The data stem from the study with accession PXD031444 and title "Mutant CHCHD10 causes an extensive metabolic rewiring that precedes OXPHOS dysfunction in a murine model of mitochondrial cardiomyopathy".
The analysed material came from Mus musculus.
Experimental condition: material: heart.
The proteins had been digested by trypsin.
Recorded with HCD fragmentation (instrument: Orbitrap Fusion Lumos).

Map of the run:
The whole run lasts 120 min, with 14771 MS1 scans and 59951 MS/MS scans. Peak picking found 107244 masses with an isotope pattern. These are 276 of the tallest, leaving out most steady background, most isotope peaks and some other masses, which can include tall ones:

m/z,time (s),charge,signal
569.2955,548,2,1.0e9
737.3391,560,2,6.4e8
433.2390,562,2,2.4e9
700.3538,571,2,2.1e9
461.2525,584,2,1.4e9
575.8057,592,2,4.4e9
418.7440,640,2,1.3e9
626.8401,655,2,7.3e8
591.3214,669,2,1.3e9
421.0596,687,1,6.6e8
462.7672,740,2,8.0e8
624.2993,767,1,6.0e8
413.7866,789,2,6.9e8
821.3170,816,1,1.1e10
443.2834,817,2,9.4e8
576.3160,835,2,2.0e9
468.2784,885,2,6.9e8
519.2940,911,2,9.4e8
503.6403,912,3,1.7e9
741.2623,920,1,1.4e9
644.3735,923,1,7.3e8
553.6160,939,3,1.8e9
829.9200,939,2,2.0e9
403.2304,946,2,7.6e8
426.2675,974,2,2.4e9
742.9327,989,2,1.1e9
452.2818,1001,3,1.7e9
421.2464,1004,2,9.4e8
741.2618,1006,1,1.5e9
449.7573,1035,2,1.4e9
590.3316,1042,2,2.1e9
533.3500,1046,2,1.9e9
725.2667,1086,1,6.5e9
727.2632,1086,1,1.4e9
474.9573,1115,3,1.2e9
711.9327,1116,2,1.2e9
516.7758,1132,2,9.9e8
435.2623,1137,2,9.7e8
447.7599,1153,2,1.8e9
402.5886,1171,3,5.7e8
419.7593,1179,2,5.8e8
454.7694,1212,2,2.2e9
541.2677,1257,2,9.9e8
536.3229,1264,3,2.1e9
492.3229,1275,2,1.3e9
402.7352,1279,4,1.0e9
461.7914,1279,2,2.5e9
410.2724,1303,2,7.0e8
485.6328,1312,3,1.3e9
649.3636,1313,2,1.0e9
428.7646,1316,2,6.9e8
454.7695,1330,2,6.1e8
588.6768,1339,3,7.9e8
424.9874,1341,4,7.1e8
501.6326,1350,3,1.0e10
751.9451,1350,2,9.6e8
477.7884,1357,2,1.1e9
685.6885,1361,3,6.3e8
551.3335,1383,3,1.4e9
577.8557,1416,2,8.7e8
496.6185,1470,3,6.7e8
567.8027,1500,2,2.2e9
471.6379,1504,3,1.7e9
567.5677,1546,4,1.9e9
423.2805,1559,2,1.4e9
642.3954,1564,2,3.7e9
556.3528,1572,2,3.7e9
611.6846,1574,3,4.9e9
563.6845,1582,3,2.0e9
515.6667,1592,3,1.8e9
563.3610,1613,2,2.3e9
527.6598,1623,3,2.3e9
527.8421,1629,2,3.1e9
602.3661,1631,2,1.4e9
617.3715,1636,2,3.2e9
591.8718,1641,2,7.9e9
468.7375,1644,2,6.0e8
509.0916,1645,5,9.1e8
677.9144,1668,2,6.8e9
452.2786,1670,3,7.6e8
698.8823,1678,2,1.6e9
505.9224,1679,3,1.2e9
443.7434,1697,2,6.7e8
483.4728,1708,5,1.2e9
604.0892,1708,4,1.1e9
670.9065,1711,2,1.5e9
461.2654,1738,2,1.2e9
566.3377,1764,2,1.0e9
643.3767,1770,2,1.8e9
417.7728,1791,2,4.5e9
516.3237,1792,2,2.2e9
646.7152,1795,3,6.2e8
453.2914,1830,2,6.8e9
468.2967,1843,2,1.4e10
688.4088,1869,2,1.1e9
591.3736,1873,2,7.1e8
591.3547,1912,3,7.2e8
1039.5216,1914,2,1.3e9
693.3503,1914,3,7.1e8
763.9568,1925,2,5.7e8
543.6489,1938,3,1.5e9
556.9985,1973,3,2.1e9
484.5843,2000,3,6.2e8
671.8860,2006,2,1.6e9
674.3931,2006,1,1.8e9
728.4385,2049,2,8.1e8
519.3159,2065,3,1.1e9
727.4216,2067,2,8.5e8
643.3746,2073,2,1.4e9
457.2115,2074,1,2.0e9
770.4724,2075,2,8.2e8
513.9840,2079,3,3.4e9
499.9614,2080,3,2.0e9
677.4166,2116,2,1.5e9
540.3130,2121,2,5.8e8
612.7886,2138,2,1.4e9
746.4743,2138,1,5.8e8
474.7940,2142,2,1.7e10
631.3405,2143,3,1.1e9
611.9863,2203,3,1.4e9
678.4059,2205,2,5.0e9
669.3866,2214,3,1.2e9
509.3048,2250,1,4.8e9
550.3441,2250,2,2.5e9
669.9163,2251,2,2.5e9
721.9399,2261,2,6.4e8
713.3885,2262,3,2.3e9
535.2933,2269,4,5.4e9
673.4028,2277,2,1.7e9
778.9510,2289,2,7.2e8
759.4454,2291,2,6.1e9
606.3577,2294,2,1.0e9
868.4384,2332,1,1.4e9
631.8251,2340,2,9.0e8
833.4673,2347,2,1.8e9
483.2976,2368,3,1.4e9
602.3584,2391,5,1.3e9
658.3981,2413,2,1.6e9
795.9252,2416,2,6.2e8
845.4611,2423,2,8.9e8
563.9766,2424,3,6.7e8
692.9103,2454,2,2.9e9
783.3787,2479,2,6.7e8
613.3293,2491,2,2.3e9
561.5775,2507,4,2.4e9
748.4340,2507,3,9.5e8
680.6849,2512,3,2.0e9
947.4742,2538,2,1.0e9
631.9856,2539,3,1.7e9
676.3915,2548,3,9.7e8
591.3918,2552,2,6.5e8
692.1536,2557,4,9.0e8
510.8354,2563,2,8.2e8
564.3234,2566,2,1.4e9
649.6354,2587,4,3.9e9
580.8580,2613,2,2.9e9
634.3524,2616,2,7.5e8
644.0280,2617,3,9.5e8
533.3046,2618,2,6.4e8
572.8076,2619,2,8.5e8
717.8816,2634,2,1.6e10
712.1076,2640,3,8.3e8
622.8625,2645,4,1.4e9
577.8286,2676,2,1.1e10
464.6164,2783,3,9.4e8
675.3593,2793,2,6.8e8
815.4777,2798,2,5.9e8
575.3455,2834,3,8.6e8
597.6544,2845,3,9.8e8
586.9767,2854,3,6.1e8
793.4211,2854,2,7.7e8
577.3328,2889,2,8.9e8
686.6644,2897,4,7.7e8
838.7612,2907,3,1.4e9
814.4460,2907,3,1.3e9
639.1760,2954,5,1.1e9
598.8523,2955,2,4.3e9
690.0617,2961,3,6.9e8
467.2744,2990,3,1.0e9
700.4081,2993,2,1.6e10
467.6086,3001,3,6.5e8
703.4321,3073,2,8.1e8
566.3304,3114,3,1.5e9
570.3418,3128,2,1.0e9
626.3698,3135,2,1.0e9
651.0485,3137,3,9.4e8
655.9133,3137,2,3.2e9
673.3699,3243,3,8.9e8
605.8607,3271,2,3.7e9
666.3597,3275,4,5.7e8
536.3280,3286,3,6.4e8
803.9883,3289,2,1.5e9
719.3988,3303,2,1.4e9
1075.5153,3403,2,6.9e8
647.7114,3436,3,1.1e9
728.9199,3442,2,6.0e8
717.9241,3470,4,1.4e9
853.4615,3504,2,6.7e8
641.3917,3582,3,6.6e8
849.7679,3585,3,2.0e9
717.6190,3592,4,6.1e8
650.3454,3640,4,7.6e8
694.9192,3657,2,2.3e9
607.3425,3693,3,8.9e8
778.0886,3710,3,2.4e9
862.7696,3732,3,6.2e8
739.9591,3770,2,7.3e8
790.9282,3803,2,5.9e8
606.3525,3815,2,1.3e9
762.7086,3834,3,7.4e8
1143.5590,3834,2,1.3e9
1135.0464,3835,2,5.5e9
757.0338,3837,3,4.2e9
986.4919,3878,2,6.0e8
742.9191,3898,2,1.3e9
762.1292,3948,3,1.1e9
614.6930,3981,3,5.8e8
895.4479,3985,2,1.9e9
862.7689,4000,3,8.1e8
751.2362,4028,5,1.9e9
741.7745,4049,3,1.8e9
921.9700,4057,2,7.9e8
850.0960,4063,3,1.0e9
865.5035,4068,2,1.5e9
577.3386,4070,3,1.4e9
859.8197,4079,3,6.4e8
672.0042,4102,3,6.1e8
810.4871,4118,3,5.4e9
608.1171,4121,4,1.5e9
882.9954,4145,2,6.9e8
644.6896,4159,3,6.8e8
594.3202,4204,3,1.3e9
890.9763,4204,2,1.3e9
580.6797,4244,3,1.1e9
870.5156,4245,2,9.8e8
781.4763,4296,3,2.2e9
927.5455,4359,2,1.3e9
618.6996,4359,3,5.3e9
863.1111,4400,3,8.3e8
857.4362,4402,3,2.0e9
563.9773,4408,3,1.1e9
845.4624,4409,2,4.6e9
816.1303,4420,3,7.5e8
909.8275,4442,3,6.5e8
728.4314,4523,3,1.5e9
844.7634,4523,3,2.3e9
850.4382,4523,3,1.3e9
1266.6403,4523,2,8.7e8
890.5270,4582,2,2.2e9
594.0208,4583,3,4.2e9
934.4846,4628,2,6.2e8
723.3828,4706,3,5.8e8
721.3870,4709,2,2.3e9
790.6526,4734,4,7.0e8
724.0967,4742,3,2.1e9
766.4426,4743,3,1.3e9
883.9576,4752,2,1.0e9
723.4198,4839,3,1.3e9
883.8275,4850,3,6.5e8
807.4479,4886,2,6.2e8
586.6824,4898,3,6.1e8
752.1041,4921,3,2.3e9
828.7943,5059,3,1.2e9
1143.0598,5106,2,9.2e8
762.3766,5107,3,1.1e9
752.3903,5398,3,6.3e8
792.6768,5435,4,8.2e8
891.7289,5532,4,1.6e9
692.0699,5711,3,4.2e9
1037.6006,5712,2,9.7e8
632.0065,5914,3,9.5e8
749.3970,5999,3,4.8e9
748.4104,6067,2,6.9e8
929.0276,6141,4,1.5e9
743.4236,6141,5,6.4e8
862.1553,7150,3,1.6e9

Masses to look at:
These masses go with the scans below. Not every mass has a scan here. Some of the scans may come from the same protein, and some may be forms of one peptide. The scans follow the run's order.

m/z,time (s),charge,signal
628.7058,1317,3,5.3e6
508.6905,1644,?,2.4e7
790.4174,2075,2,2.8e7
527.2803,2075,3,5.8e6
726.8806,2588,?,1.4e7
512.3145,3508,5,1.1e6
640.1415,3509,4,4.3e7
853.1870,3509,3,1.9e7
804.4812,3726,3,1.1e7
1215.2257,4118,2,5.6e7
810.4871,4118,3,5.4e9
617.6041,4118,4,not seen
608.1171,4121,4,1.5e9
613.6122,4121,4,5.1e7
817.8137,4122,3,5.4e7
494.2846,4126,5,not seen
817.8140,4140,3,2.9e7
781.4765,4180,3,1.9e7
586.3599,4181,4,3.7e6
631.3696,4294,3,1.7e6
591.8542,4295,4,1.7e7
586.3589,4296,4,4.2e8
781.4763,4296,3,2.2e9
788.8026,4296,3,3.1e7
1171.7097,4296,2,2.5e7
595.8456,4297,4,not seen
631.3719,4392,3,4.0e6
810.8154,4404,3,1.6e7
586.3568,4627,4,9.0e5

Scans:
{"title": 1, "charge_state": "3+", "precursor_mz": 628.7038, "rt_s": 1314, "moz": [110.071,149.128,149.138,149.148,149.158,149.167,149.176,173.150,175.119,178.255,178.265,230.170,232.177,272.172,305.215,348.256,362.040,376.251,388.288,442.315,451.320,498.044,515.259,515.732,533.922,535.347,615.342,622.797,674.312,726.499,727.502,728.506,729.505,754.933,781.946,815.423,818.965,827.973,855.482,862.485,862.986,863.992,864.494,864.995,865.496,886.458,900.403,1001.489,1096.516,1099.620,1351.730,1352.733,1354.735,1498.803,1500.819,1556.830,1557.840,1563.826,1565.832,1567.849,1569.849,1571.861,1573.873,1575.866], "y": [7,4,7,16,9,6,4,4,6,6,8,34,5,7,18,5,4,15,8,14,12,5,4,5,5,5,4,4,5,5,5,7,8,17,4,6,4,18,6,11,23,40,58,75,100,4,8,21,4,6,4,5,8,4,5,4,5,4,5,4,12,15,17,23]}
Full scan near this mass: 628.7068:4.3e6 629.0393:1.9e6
Leading candidate: (tmtpro)-AE(-h2o)QAEADK(tmtpro)K(tmtpro)
Chance of being right: 0.35
Source protein: Tropomyosin alpha-1 chain (Tpm1, P58771) (or a close relative), if the peptide is right
Labelled peaks:
305.215 whole tag
348.256 a1
376.251 b1
442.315 y2++
451.320 y1
535.347 y4++
615.342 b3
754.933 y8++
815.423 b5
886.458 b6
1001.489 b7

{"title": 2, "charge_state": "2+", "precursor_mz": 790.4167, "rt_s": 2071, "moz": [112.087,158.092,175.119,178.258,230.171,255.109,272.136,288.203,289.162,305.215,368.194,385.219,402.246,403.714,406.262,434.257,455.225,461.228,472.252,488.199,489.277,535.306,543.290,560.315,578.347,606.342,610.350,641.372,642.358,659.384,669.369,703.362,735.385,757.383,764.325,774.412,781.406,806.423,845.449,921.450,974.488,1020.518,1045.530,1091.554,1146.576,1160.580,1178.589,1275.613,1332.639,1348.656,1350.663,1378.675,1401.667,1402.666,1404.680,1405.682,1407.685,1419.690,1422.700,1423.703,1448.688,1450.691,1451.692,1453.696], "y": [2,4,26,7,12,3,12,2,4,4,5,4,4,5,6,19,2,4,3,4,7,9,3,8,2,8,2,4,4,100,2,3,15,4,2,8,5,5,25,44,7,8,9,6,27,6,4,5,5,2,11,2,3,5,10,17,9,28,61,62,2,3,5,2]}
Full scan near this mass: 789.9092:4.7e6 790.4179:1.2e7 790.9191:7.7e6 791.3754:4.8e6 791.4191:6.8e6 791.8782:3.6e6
Leading candidate: (tmtpro)-ETAEADVASLNR
Chance of being right: 0.99
Source protein: a variant or close relative of Tropomyosin alpha-1 chain (Tpm1, P58771)
Labelled peaks:
112.087 imm R-NH3
158.092 y1-NH3
175.119 y1
272.136 y2-NH3
289.162 y2
305.215 whole tag
385.219 y3-NH3
402.246 y3
406.262 a1
434.257 b1
472.252 y4-NH3
489.277 y4
535.306 b2
543.290 y5-NH3
560.315 y5
578.347 a3
606.342 b3
641.372 y6-H2O
642.358 y6-NH3
659.384 y6
735.385 b4
757.383 y7-NH3
774.412 y7
781.406 precursor-H2O++
806.423 b5
845.449 y8
921.450 b6
974.488 y9
1020.518 b7
1045.530 y10
1091.554 b8
1146.576 y11
1160.580 b9-H2O
1178.589 b9

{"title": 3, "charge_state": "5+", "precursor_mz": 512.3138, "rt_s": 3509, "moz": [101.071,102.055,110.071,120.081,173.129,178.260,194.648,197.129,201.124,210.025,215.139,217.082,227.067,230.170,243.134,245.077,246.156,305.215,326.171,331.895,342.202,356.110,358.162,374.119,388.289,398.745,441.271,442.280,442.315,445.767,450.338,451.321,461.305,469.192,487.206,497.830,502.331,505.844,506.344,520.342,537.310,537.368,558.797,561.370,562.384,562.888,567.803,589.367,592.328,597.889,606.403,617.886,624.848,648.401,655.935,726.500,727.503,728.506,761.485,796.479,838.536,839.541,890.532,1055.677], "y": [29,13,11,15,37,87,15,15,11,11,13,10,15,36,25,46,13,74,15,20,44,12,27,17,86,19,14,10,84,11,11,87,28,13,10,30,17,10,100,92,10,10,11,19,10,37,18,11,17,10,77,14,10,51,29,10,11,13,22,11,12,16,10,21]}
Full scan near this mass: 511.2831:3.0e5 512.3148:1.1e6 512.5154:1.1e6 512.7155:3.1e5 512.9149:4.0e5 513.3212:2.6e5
Leading candidate: SK(tmtpro)QLEDELVSLQK(tmtpro)K(tmtpro)
Chance of being right: 0.99
Source protein: Tropomyosin alpha-1 chain (Tpm1, P58771)
Labelled peaks:
101.071 imm Q
102.055 imm E
173.129 SL-CO internal
201.124 SL internal
215.139 LE-CO internal
217.082 ED-CO internal
227.067 ED-H2O internal
243.134 LE internal
245.077 ED internal
305.215 whole tag
342.202 ELV internal
356.110 EDE-H2O internal
358.162 LED internal
374.119 EDE internal
442.315 y2++
445.767 b5++
451.321 y1
487.206 LEDE internal
497.830 y3-NH3++
502.331 b2-H2O
506.344 y3++
520.342 b2
558.797 b7-H2O++
561.370 K(tmtpro)Q internal
562.888 y4++
567.803 b7++
597.889 y5-NH3++
606.403 y5++
648.401 b3
655.935 y6++
761.485 b4
890.532 b5

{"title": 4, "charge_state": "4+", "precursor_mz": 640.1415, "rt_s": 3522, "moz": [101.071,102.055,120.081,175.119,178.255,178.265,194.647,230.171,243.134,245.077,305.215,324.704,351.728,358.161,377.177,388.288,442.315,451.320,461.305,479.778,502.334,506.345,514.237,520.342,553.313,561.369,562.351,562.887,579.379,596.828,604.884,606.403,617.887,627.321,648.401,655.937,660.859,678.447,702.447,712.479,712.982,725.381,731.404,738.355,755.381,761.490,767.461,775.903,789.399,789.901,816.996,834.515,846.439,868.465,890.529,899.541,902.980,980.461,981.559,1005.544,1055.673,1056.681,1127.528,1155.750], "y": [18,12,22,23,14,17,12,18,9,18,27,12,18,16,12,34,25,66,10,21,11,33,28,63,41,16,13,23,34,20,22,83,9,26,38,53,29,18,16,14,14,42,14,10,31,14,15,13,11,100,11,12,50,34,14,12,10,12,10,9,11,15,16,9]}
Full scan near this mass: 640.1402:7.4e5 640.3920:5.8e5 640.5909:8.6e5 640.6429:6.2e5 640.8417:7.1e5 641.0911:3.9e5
The same neutral mass as scan 3, in a different charge state and at about the same time. Shared peaks include scan 3's b4, b5, y1, y2++, y3++, y4++, y5++ and y6++.
Leading candidate: SK(tmtpro)QLEDELVSLQK(tmtpro)K(tmtpro)
Chance of being right: 0.99
Source protein: Tropomyosin alpha-1 chain (Tpm1, P58771)
Labelled peaks:
101.071 imm Q
102.055 imm E
305.215 whole tag
324.704 b3++
358.161 LED internal
442.315 y2++
451.320 y1
502.334 b2-H2O
506.345 y3++
520.342 b2
562.887 y4++
606.403 y5++
648.401 b3
655.937 y6++
712.479 y7++
712.982 y7++ isotope
761.490 b4
834.515 y9++
890.529 b5

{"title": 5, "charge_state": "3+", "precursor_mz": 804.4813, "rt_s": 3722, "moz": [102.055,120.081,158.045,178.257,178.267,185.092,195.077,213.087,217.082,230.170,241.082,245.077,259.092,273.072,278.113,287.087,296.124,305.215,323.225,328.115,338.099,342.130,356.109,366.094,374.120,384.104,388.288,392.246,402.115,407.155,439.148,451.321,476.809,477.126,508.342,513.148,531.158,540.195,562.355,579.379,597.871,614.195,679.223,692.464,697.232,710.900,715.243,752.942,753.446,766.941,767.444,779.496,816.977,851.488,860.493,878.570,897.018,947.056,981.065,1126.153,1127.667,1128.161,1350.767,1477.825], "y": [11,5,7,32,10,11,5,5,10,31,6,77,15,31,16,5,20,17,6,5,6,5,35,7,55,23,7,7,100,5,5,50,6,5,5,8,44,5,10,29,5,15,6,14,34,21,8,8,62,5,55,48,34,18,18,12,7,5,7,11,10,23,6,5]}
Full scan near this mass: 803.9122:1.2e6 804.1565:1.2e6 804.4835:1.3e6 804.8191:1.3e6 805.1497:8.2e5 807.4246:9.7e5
Leading candidate: (tmtpro)-SK(tmtpro)QLED(-h2o)ELVSLQK(tmtpro)
Chance of being right: 0.50
Alternatives: (tmtpro)-SK(tmtpro)QLEDE(-h2o)LVSLQK(tmtpro) (confidence 0.35)
Source protein: Tropomyosin alpha-1 chain (Tpm1, P58771)
Labelled peaks (top candidate):
102.055 imm E
305.215 whole tag
338.099 ED(-h2o)E-H2O internal
356.109 ED(-h2o)E internal
392.246 b1
451.321 y1
476.809 b3++
562.355 y2-NH3
579.379 y2
597.871 b5++
692.464 y3
710.900 b7++
767.444 b8++
779.496 y4
816.977 b9++
851.488 b10-H2O++
860.493 b10++
878.570 y5
981.065 b12++

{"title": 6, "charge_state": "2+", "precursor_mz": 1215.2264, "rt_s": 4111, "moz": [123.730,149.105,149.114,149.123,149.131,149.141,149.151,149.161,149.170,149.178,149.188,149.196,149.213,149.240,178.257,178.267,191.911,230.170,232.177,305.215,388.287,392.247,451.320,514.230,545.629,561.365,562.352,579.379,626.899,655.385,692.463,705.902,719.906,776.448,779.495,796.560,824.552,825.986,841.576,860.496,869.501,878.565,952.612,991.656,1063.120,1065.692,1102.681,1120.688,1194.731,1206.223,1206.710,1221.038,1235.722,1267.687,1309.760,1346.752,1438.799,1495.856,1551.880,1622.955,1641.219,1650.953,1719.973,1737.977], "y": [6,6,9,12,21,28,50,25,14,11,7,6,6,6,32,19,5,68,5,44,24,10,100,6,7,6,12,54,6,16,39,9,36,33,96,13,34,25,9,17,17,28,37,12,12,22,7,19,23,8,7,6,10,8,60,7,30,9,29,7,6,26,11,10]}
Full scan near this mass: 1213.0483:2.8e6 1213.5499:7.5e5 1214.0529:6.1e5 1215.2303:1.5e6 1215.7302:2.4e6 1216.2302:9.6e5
Leading candidate: (tmtpro)-SK(tmtpro)QLEDELVSLQK(tmtpro)
Chance of being right: 0.99
Source protein: Tropomyosin alpha-1 chain (Tpm1, P58771)
Labelled peaks:
305.215 whole tag
392.247 b1
451.320 y1
561.365 y2-H2O
562.352 y2-NH3
579.379 y2
655.385 b6++
692.463 y3
719.906 b7++
776.448 b8++
779.495 y4
796.560 a2
824.552 b2
825.986 b9++
860.496 b10-H2O++
869.501 b10++
878.565 y5
952.612 b3
991.656 y6
1065.692 b4
1102.681 y7-H2O
1120.688 y7
1194.731 b5
1206.223 precursor-H2O++
1206.710 precursor-NH3++
1235.722 y8
1309.760 b6
1346.752 y9-H2O
1438.799 b7
1551.880 b8
1622.955 a9
1650.953 b9
1719.973 b10-H2O
1737.977 b10

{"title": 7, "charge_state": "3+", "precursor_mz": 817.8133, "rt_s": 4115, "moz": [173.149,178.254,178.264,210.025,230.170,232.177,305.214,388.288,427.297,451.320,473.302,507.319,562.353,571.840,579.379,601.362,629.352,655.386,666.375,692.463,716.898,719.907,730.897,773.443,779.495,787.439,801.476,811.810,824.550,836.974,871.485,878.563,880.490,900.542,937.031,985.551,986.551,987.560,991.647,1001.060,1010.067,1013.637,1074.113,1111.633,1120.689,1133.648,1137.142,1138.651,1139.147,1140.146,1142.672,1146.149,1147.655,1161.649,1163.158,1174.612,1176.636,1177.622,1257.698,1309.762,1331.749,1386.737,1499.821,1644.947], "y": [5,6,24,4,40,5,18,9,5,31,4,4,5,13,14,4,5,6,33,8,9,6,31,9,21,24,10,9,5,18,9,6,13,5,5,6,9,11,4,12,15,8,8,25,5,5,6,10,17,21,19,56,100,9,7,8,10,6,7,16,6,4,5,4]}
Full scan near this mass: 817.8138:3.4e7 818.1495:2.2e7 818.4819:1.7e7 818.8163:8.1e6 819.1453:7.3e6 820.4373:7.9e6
Against scan 6, the neutral mass is about 21.98 Da heavier. The peaks in common include scan 6's b6, b6++, y1, y2, y3, y4, y5 and y6. Moved by the same mass, divided by the ion's charge: that scan's b7++ to 730.897, b8++ to 787.439, b9++ to 836.974, b10++ to 880.490, y7 to 1142.672.
Leading candidate: (tmtpro)-SK(tmtpro)QLEDELVSLQK(tmtpro) with a sodium ion in place of a proton (+21.982 Da) (unlocalised)
Chance of being right: 0.90
Source protein: Tropomyosin alpha-1 chain (Tpm1, P58771)
Labelled peaks:
305.214 whole tag
451.320 y1
562.353 y2-NH3
571.840 y7++
579.379 y2
629.352 y8++
655.386 b6++
692.463 y3
730.897 b7++
779.495 y4
787.439 b8++
811.810 precursor-H2O+++
824.550 b2
836.974 b9++
871.485 b10-H2O++
878.563 y5
880.490 b10++
937.031 b11++
991.647 y6
1001.060 b12++
1142.672 y7
1257.698 y8
1309.762 b6
1386.737 y9
1499.821 y10

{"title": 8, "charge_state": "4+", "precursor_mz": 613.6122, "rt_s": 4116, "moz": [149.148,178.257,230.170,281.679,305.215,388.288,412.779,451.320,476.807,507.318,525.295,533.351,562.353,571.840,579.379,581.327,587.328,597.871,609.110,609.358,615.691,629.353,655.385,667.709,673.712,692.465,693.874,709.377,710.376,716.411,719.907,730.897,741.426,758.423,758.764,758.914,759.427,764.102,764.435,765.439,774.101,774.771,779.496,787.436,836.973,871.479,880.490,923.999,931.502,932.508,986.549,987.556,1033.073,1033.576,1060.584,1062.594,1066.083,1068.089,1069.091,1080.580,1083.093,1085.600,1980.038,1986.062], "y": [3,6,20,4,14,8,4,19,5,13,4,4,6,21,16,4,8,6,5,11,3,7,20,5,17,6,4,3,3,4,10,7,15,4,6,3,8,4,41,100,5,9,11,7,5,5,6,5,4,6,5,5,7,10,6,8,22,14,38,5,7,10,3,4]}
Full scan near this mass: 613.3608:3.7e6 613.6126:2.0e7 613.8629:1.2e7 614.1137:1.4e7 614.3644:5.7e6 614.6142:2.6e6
Same neutral mass as scan 7, in a different charge state and at about the same time. Shared peaks include scan 7's b9++, b10++, y1, y2, y3, y4, y7++ and y8++.
Leading candidate: (tmtpro)-SK(tmtpro)QLEDELVSLQK(tmtpro) plus a sodium ion in place of a proton (+21.982 Da), site not determined
Chance of being right: 0.90
Source protein: Tropomyosin alpha-1 chain (Tpm1, P58771)
Labelled peaks:
281.679 y2-NH3++
305.215 whole tag
412.779 b2++
451.320 y1
476.807 b3++
533.351 b4++
562.353 y2-NH3
571.840 y7++
579.379 y2
597.871 b5++
609.110 precursor-H2O++++
609.358 precursor-NH3++++
629.353 y8++
655.385 b6++
692.465 y3
693.874 y9++
730.897 b7++
779.496 y4
787.436 b8++
836.973 b9++
871.479 b10-H2O++
880.490 b10++

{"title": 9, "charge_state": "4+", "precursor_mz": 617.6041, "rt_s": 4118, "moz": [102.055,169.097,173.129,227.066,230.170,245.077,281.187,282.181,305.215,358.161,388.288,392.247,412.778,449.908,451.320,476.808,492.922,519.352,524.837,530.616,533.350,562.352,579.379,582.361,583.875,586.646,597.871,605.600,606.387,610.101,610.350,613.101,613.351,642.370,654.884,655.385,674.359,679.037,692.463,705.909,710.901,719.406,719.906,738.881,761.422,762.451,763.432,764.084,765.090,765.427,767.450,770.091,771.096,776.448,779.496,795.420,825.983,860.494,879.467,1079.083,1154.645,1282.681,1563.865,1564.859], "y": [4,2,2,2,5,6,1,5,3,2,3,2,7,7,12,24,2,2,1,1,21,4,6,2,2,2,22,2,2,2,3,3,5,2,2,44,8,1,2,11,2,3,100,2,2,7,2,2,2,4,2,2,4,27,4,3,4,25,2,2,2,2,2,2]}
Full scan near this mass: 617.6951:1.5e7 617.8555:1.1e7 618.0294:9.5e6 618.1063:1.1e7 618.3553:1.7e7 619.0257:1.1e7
Against scan 6, this peptide measures about 37.95 Da heavier. Recurring here: scan 6's b1, b6++, y1, y2, y3 and y4. Moved by the same mass, divided by the ion's charge: scan 6's b7++ to 738.881, b8++ to 795.420.
Leading candidate: (tmtpro)-SK(tmtpro)QLEDELVSLQK(tmtpro) and a calcium ion in place of two protons (+37.947 Da), position not fixed by the fragments
Chance of being right: 0.90
Source protein: Tropomyosin alpha-1 chain (Tpm1, P58771)
Labelled peaks:
102.055 imm E
305.215 whole tag
358.161 LED internal
392.247 b1
412.778 b2++
451.320 y1
476.808 b3++
524.837 b4-NH3++
533.350 b4++
562.352 y2-NH3
579.379 y2
597.871 b5++
613.101 precursor-H2O++++
613.351 precursor-NH3++++
655.385 b6++
692.463 y3
738.881 b7++
779.496 y4
795.420 b8++
879.467 b10-H2O++

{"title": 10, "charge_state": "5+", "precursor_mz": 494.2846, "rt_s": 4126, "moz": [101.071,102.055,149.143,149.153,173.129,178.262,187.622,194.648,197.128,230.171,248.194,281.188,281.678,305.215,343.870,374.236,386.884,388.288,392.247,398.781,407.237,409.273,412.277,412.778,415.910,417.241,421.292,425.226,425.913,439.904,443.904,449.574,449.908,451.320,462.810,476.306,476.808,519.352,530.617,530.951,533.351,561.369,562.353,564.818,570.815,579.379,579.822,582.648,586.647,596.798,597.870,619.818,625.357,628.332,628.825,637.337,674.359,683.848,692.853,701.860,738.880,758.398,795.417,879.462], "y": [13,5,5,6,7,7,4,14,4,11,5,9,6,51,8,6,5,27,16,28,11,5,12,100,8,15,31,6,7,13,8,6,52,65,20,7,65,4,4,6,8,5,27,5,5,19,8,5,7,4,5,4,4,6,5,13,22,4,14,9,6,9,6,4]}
The same neutral mass as scan 9, in a different charge state and at about the same time. Recurring here: scan 9's b2++, b3++, b4++, b5++, b7++, b8++, y1 and y2.
Leading candidate: (tmtpro)-SK(tmtpro)QLEDELVSLQK(tmtpro), carrying a calcium ion in place of two protons (+37.947 Da) at an undetermined site
Chance of being right: 0.90
Source protein: Tropomyosin alpha-1 chain (Tpm1, P58771)
Labelled peaks:
101.071 imm Q
102.055 imm E
281.678 y2-NH3++
305.215 whole tag
392.247 b1
412.778 b2++
451.320 y1
476.808 b3++
533.351 b4++
561.369 y2-H2O
562.353 y2-NH3
570.815 y7-H2O++
579.379 y2
579.822 y7++
597.870 b5++
628.332 y8-H2O++
628.825 y8-NH3++
637.337 y8++
692.853 y9-H2O++
701.860 y9++
738.880 b7++
758.398 y10++
795.417 b8++
879.462 b10-H2O++

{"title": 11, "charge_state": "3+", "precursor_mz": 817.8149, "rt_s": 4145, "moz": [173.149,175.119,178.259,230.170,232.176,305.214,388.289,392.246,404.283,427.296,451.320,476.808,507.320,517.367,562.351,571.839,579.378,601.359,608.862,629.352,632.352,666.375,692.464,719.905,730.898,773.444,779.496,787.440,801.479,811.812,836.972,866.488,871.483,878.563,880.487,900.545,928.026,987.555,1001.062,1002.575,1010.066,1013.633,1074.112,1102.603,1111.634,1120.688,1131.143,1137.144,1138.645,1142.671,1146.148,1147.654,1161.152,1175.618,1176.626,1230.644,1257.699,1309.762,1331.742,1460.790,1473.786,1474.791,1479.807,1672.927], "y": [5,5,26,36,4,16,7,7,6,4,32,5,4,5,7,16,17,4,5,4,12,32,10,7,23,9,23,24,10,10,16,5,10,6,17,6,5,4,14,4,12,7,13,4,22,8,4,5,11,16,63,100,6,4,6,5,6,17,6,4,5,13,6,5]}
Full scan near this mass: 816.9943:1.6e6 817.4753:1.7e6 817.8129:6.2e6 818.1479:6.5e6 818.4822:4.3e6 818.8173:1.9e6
The same neutral mass as scan 8, in a different charge state and at about the same time. Shared peaks include that scan's b9++, b10++, y1, y2, y3, y4, y7++ and y8++.
Leading candidate: (tmtpro)-SK(tmtpro)QLEDELVSLQK(tmtpro) + a sodium ion in place of a proton (+21.982 Da) (site open)
Chance of being right: 0.90
Source protein: Tropomyosin alpha-1 chain (Tpm1, P58771)
Labelled peaks:
305.214 whole tag
392.246 b1
451.320 y1
476.808 b3++
562.351 y2-NH3
571.839 y7++
579.378 y2
629.352 y8++
692.464 y3
730.898 b7++
779.496 y4
787.440 b8++
811.812 precursor-H2O+++
836.972 b9++
871.483 b10-H2O++
878.563 y5
880.487 b10++
928.026 b11-H2O++
1001.062 b12++
1142.671 y7
1257.699 y8
1309.762 b6
1460.790 b7
1672.927 b9

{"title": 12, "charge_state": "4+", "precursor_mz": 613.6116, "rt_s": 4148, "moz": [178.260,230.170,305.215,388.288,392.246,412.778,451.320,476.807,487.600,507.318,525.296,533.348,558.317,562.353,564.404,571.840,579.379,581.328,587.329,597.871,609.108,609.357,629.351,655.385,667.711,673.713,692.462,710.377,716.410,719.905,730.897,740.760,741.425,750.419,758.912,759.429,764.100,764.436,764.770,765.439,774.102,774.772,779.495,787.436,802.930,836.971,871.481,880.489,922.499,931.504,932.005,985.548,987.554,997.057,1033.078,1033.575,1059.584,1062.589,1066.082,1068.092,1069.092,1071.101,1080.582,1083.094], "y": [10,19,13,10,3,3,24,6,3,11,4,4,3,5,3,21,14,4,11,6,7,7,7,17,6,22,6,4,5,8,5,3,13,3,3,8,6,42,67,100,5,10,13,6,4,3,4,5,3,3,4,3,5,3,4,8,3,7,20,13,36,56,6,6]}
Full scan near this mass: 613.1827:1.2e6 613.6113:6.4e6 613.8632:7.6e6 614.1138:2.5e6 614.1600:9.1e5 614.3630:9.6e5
Same neutral mass as scan 7, at another charge. Shared peaks include that scan's b9++, b10++, y1, y2, y3, y4, y7++ and y8++.
Leading candidate: (tmtpro)-SK(tmtpro)QLEDELVSLQK(tmtpro) + a sodium ion in place of a proton (+21.982 Da) (site open)
Chance of being right: 0.90
Source protein: Tropomyosin alpha-1 chain (Tpm1, P58771)
Labelled peaks:
305.215 whole tag
392.246 b1
412.778 b2++
451.320 y1
476.807 b3++
533.348 b4++
562.353 y2-NH3
571.840 y7++
579.379 y2
597.871 b5++
609.108 precursor-H2O++++
609.357 precursor-NH3++++
629.351 y8++
655.385 b6++
692.462 y3
730.897 b7++
750.419 y10++
779.495 y4
787.436 b8++
836.971 b9++
871.481 b10-H2O++
880.489 b10++

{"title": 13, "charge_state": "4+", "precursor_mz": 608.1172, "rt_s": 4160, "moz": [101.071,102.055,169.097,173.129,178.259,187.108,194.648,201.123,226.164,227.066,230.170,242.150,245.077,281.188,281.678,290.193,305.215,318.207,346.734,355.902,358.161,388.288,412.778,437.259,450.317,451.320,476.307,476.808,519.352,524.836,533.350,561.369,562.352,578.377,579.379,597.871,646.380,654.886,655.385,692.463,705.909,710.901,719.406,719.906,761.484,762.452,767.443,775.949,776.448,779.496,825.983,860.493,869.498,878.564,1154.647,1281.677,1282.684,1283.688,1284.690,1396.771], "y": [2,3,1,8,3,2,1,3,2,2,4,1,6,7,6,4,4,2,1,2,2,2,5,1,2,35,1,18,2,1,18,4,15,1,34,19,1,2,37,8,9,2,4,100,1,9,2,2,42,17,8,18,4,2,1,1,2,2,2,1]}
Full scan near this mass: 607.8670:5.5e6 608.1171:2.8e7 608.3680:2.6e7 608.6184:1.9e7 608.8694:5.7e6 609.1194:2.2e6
Same neutral mass as scan 6, at another charge. The peaks in common include that scan's b8++, b9++, b10++, y1, y2, y3, y4 and y5.
Leading candidate: (tmtpro)-SK(tmtpro)QLEDELVSLQK(tmtpro)
Chance of being right: 0.99
Source protein: Tropomyosin alpha-1 chain (Tpm1, P58771)
Labelled peaks:
101.071 imm Q
102.055 imm E
169.097 VS-H2O internal
173.129 SL-CO internal
187.108 VS internal
201.123 SL internal
226.164 y1++
227.066 ED-H2O internal
242.150 QL internal
245.077 ED internal
281.678 y2-NH3++
290.193 y2++
305.215 whole tag
346.734 y3++
358.161 LED internal
412.778 b2++
451.320 y1
476.808 b3++
524.836 b4-NH3++
533.350 b4++
561.369 y2-H2O
562.352 y2-NH3
579.379 y2
597.871 b5++
646.380 b6-H2O++
655.385 b6++
692.463 y3
710.901 b7-H2O++
719.906 b7++
761.484 y4-H2O
767.443 b8-H2O++
776.448 b8++
779.496 y4
825.983 b9++
860.493 b10-H2O++
869.498 b10++
878.564 y5

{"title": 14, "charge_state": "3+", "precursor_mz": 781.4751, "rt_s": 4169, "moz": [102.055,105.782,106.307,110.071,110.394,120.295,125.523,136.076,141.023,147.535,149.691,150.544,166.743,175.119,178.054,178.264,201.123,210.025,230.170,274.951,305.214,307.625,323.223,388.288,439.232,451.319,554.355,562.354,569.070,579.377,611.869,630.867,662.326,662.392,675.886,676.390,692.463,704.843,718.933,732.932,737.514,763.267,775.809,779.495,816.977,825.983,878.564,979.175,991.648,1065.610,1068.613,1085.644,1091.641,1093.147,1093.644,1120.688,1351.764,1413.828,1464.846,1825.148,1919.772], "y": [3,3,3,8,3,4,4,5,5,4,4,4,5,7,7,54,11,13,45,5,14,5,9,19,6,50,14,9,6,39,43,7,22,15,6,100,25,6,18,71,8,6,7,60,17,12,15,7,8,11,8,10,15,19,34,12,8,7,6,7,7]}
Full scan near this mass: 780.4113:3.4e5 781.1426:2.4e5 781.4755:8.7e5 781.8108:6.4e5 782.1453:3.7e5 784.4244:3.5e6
Against scan 6, the neutral mass is about 87.03 Da lighter. Shared peaks include scan 6's y1, y2, y3, y4, y5, y6 and y7. Shifted by that mass, divided by the ion's charge: scan 6's b2 to 737.514 (b1 here), b6++ to 611.869 (b5++ here), b7 to 1351.764 (b6 here), b7++ to 676.390 (b6++ here), b8 to 1464.846 (b7 here).
Leading candidate: (tmtpro)-K(tmtpro)QLEDELVSLQK(tmtpro)
Chance of being right: 0.99
Source protein: Tropomyosin alpha-1 chain (Tpm1, P58771)
Labelled peaks:
102.055 imm E
201.123 SL internal
305.214 whole tag
451.319 y1
554.355 b4++
562.354 y2-NH3
579.377 y2
611.869 b5++
676.390 b6++
692.463 y3
732.932 b7++
737.514 b1
779.495 y4
816.977 b9-H2O++
825.983 b9++
878.564 y5
991.648 y6
1120.688 y7
1351.764 b6
1464.846 b7

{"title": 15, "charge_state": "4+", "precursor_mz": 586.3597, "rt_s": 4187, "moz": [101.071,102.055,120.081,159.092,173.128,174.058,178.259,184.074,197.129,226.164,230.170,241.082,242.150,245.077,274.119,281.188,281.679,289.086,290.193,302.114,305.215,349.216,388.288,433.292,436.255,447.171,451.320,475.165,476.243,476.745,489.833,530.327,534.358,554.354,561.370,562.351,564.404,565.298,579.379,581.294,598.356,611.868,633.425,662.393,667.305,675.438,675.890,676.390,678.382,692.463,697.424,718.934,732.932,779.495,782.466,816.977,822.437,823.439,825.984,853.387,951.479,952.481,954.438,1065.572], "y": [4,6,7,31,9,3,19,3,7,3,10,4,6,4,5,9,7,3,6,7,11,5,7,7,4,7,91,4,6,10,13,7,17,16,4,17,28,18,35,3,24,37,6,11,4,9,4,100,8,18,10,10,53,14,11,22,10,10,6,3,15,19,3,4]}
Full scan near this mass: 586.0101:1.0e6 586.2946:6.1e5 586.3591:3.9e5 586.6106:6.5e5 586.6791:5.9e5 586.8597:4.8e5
The same neutral mass as scan 14, at another charge and at about the same time. Recurring here: scan 14's b5++, b6++, b7++, b9++, y1, y2, y3 and y4.
Leading candidate: (tmtpro)-K(tmtpro)QLEDELVSLQK(tmtpro)
Chance of being right: 0.99
Source protein: Tropomyosin alpha-1 chain (Tpm1, P58771)
Labelled peaks:
101.071 imm Q
102.055 imm E
226.164 y1++
242.150 QL internal
245.077 ED internal
281.679 y2-NH3++
290.193 y2++
305.215 whole tag
433.292 b2++
451.320 y1
489.833 b3++
554.354 b4++
561.370 y2-H2O
562.351 y2-NH3
579.379 y2
611.868 b5++
675.438 y3-NH3
676.390 b6++
692.463 y3
732.932 b7++
779.495 y4
782.466 b8++
816.977 b9-H2O++
825.984 b9++

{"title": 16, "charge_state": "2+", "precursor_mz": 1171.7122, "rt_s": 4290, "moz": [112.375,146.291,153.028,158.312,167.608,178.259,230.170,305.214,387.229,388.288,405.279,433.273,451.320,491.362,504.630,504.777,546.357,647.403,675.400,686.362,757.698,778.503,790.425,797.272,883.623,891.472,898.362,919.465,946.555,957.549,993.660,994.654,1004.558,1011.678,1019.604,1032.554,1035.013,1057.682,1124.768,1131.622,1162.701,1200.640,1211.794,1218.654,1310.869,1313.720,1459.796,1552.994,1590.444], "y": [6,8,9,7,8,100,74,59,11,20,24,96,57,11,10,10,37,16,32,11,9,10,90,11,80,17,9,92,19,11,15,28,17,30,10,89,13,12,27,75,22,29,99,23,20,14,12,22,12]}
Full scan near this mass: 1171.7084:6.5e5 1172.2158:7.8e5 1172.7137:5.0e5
Relative to scan 3, this peptide measures about 215.12 Da lighter. Shared peaks include scan 3's y1. Shifted by that mass: scan 3's b3 to 433.273 (b1 here), b4 to 546.357 (b2 here), b5 to 675.400 (b3 here).
Leading candidate: (tmtpro)-QLEDELVSLQK(tmtpro)K(tmtpro)
Chance of being right: 0.99
Source protein: Tropomyosin alpha-1 chain (Tpm1, P58771)
Labelled peaks:
305.214 whole tag
405.279 a1
433.273 b1
451.320 y1
546.357 b2
647.403 a3
675.400 b3
790.425 b4
883.623 y2
891.472 a5
919.465 b5
946.555 b11++
994.654 y3-NH3
1004.558 a6
1011.678 y3
1032.554 b6
1124.768 y4
1131.622 b7
1162.701 precursor-H2O++
1200.640 b8-H2O
1211.794 y5
1218.654 b8
1310.869 y6
1313.720 b9-H2O
1459.796 b10
1552.994 y8

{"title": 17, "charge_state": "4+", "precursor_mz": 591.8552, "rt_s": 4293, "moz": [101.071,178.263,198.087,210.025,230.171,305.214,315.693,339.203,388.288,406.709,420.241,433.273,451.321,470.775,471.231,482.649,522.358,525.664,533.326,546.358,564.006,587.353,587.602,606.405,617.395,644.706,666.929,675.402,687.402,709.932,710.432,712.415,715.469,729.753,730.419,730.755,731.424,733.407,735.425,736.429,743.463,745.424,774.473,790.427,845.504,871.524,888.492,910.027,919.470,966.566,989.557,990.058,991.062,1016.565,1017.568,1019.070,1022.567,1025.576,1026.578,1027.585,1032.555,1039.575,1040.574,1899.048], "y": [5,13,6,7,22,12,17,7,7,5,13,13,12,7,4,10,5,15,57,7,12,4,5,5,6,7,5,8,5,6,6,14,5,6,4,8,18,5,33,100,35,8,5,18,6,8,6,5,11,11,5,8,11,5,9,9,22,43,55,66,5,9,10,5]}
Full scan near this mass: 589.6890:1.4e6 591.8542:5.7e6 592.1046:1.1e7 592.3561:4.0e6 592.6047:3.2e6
Leading candidate: unassigned

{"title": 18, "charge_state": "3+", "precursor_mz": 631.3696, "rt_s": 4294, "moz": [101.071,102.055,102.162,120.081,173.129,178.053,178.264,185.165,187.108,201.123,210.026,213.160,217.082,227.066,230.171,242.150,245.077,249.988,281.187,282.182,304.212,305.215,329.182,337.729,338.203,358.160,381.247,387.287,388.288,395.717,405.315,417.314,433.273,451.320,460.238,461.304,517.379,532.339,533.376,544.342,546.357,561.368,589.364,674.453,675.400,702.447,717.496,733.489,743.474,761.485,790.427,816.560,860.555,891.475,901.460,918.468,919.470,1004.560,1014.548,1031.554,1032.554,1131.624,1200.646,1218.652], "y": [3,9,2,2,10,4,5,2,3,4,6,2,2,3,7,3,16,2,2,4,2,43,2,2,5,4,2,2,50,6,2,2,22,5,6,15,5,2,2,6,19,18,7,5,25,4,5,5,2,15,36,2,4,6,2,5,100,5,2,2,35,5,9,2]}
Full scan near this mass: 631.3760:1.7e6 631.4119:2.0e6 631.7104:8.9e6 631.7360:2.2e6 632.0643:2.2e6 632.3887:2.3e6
Leading candidate: no confident match

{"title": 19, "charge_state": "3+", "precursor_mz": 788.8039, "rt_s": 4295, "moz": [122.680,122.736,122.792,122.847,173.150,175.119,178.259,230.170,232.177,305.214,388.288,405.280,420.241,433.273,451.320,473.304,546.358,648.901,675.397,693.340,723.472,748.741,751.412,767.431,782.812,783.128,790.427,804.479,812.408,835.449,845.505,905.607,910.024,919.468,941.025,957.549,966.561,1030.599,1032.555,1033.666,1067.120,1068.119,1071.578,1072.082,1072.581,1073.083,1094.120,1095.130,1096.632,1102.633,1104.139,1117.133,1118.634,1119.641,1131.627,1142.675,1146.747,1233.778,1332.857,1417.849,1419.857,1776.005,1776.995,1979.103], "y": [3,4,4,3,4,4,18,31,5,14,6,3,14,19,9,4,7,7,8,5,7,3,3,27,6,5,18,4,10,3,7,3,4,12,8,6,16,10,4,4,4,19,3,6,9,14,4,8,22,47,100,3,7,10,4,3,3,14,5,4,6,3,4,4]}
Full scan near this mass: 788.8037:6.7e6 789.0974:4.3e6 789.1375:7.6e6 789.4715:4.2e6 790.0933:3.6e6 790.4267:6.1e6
Leading candidate: not identified

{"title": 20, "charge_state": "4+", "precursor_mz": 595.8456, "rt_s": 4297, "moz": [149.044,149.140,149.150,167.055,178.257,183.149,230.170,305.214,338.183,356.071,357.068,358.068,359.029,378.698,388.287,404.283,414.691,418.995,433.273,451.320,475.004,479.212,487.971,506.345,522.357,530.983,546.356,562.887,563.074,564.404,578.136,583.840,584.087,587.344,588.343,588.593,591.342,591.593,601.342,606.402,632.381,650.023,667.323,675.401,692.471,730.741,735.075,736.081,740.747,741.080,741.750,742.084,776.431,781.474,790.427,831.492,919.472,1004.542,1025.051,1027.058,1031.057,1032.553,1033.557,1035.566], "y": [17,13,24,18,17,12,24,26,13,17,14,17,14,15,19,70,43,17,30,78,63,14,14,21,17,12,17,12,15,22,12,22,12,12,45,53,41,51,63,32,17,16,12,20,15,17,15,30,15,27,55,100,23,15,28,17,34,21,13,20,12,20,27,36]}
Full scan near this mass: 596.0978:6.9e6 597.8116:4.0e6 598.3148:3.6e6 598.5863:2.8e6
Leading candidate: unknown

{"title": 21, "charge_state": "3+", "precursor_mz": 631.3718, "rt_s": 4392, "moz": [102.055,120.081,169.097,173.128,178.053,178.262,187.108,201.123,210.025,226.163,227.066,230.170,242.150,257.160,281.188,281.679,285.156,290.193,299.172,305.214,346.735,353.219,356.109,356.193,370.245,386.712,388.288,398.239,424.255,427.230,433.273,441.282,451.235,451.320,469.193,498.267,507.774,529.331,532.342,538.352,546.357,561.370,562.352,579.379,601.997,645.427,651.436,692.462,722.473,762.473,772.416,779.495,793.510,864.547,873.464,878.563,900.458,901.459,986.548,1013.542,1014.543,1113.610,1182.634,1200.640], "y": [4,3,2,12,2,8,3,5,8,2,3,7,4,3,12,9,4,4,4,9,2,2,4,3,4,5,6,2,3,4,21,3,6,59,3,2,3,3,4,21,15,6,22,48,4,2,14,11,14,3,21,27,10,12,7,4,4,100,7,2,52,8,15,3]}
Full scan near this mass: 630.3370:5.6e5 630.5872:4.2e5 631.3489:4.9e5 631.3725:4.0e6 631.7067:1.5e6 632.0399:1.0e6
Compared with scan 14, the neutral mass is about 450.31 Da lighter. The peaks in common include scan 14's y1, y2, y3, y4 and y5. Shifted by that mass: scan 14's b6 to 901.459 (b5 here), b7 to 1014.543 (b6 here).
Leading candidate: (tmtpro)-QLED(-h2o)ELVSLQK(tmtpro)
Chance of being right: 0.55
Alternatives: (tmtpro)-QLE(-h2o)DELVSLQK(tmtpro) (confidence 0.35)
Source protein: Tropomyosin alpha-1 chain (Tpm1, P58771)
Labelled peaks (top candidate):
102.055 imm E
169.097 VS-H2O internal
173.128 SL-CO internal
187.108 VS internal
201.123 SL internal
226.163 y1++
227.066 ED(-h2o) internal
242.150 LQ internal
281.679 y2-NH3++
290.193 y2++
305.214 whole tag
346.735 y3++
356.109 ED(-h2o)E internal
433.273 b1
451.320 y1
469.193 LED(-h2o)E internal
529.331 b2-NH3
546.357 b2
561.370 y2-H2O
562.352 y2-NH3
579.379 y2
692.462 y3
762.473 y4-NH3
772.416 b4
779.495 y4
873.464 a5
878.563 y5
901.459 b5
986.548 a6
1014.543 b6
1113.610 b7
1182.634 b8-H2O
1200.640 b8

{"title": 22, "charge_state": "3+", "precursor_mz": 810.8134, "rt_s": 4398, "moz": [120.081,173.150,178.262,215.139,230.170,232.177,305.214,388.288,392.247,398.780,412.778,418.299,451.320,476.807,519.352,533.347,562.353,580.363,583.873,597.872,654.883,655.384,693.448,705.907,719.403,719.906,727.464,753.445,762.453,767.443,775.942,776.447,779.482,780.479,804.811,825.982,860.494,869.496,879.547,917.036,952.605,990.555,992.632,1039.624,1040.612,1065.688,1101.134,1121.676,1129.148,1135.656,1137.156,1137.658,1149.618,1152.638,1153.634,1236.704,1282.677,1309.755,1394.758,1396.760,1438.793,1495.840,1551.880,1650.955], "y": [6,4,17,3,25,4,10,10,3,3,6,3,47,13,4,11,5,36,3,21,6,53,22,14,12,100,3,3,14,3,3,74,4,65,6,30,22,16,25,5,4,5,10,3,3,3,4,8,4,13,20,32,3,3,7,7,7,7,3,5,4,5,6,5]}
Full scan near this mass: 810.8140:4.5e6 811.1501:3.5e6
Compared with scan 13, this peptide measures about 0.98 Da heavier. Recurring here: that scan's b4++, b5++, b6++, b7++, b8++, b9++, b10++ and y1. Shifted by that mass: that scan's y2 to 580.363, y3 to 693.448, y4 to 780.479, y5 to 879.547.
Leading candidate: (tmtpro)-SK(tmtpro)QLEDELVSLQ(deam)K(tmtpro)
Chance of being right: 0.99
Source protein: Tropomyosin alpha-1 chain (Tpm1, P58771)
Labelled peaks:
305.214 whole tag
392.247 b1
412.778 b2++
451.320 y1
476.807 b3++
533.347 b4++
562.353 y2-H2O
580.363 y2
597.872 b5++
655.384 b6++
693.448 y3
719.906 b7++
767.443 b8-H2O++
776.447 b8++
780.479 y4
804.811 precursor-H2O+++
825.982 b9++
860.494 b10-H2O++
869.496 b10++
879.547 y5
917.036 b11-H2O++
952.605 b3
990.555 b12++
992.632 y6
1065.688 b4
1121.676 y7
1236.704 y8
1309.755 b6
1438.793 b7
1551.880 b8
1650.955 b9

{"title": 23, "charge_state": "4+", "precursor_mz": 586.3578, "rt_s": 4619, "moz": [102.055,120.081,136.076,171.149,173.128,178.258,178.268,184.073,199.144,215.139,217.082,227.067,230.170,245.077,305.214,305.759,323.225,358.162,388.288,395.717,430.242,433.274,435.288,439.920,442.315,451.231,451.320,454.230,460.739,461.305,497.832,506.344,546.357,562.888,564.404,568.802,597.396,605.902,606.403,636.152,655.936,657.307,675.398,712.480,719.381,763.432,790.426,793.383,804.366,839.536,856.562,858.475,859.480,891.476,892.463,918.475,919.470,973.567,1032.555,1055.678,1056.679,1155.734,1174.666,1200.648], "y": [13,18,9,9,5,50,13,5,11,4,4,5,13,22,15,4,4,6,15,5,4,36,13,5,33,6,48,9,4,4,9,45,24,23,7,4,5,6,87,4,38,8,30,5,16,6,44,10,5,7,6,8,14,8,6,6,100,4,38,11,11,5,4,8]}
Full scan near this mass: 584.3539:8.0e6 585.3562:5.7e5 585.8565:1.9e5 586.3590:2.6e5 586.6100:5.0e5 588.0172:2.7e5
The same neutral mass as scan 16, in a different charge state, but 5 min later. Recurring here: scan 16's b1, b2, b3, b4, b5, b6 and y1.
Leading candidate: (tmtpro)-QLEDELVSLQK(tmtpro)K(tmtpro)
Chance of being right: 0.99
Source protein: Tropomyosin alpha-1 chain (Tpm1, P58771)
Labelled peaks:
102.055 imm E
217.082 ED-CO internal
227.067 ED-H2O internal
245.077 ED internal
305.214 whole tag
358.162 LED internal
433.274 b1
442.315 y2++
451.320 y1
497.832 y3-NH3++
506.344 y3++
546.357 b2
562.888 y4++
597.396 y5-H2O++
606.403 y5++
655.936 y6++
675.398 b3
712.480 y7++
790.426 b4
891.476 a5
919.470 b5
1032.555 b6
1200.648 b8-H2O

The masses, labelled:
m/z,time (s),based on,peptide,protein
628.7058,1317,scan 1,(tmtpro)-AE(-h2o)QAEADK(tmtpro)K(tmtpro) (only a guess),"Tpm1 (or a close relative), if the peptide is right"
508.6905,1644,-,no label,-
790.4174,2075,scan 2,(tmtpro)-ETAEADVASLNR,a variant or close relative of Tpm1
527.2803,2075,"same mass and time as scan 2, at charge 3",(tmtpro)-ETAEADVASLNR,a variant or close relative of Tpm1
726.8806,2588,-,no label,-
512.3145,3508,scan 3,SK(tmtpro)QLEDELVSLQK(tmtpro)K(tmtpro),Tpm1
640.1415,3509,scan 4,SK(tmtpro)QLEDELVSLQK(tmtpro)K(tmtpro),Tpm1
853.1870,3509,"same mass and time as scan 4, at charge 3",SK(tmtpro)QLEDELVSLQK(tmtpro)K(tmtpro),Tpm1
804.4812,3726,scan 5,(tmtpro)-SK(tmtpro)QLED(-h2o)ELVSLQK(tmtpro) (site uncertain),Tpm1
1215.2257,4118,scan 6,(tmtpro)-SK(tmtpro)QLEDELVSLQK(tmtpro),Tpm1
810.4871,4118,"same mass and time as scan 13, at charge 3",(tmtpro)-SK(tmtpro)QLEDELVSLQK(tmtpro),Tpm1
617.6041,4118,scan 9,(tmtpro)-SK(tmtpro)QLEDELVSLQK(tmtpro) with a calcium ion in place of two protons (+37.947 Da); the site is not settled,Tpm1
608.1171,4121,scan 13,(tmtpro)-SK(tmtpro)QLEDELVSLQK(tmtpro),Tpm1
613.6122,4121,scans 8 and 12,"(tmtpro)-SK(tmtpro)QLEDELVSLQK(tmtpro) plus a sodium ion in place of a proton (+21.982 Da), site not determined",Tpm1
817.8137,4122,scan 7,"(tmtpro)-SK(tmtpro)QLEDELVSLQK(tmtpro), carrying a sodium ion in place of a proton (+21.982 Da) at an undetermined site",Tpm1
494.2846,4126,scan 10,(tmtpro)-SK(tmtpro)QLEDELVSLQK(tmtpro) with a calcium ion in place of two protons (+37.947 Da); the site is not settled,Tpm1
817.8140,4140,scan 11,(tmtpro)-SK(tmtpro)QLEDELVSLQK(tmtpro) with a sodium ion in place of a proton (+21.982 Da); the site is not settled,Tpm1
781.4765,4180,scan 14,(tmtpro)-K(tmtpro)QLEDELVSLQK(tmtpro),Tpm1
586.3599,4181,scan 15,(tmtpro)-K(tmtpro)QLEDELVSLQK(tmtpro),Tpm1
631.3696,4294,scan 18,no label,-
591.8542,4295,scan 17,no label,-
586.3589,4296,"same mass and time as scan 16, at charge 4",(tmtpro)-QLEDELVSLQK(tmtpro)K(tmtpro),Tpm1
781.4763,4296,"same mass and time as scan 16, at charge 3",(tmtpro)-QLEDELVSLQK(tmtpro)K(tmtpro),Tpm1
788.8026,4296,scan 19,no label,-
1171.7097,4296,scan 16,(tmtpro)-QLEDELVSLQK(tmtpro)K(tmtpro),Tpm1
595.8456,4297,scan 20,no label,-
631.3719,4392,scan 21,(tmtpro)-QLED(-h2o)ELVSLQK(tmtpro) (site uncertain),Tpm1
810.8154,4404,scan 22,(tmtpro)-SK(tmtpro)QLEDELVSLQ(deam)K(tmtpro),Tpm1
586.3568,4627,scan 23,(tmtpro)-QLEDELVSLQK(tmtpro)K(tmtpro),Tpm1

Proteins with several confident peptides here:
- Scans 2, 3, 4, 5, 6, 7, 8, 9, 10, 11, 12, 13, 14, 15, 16, 21, 22 and 23: 6 peptides of Tropomyosin alpha-1 chain (Tpm1, P58771) or of its close relatives. Scan 1 may belong here too.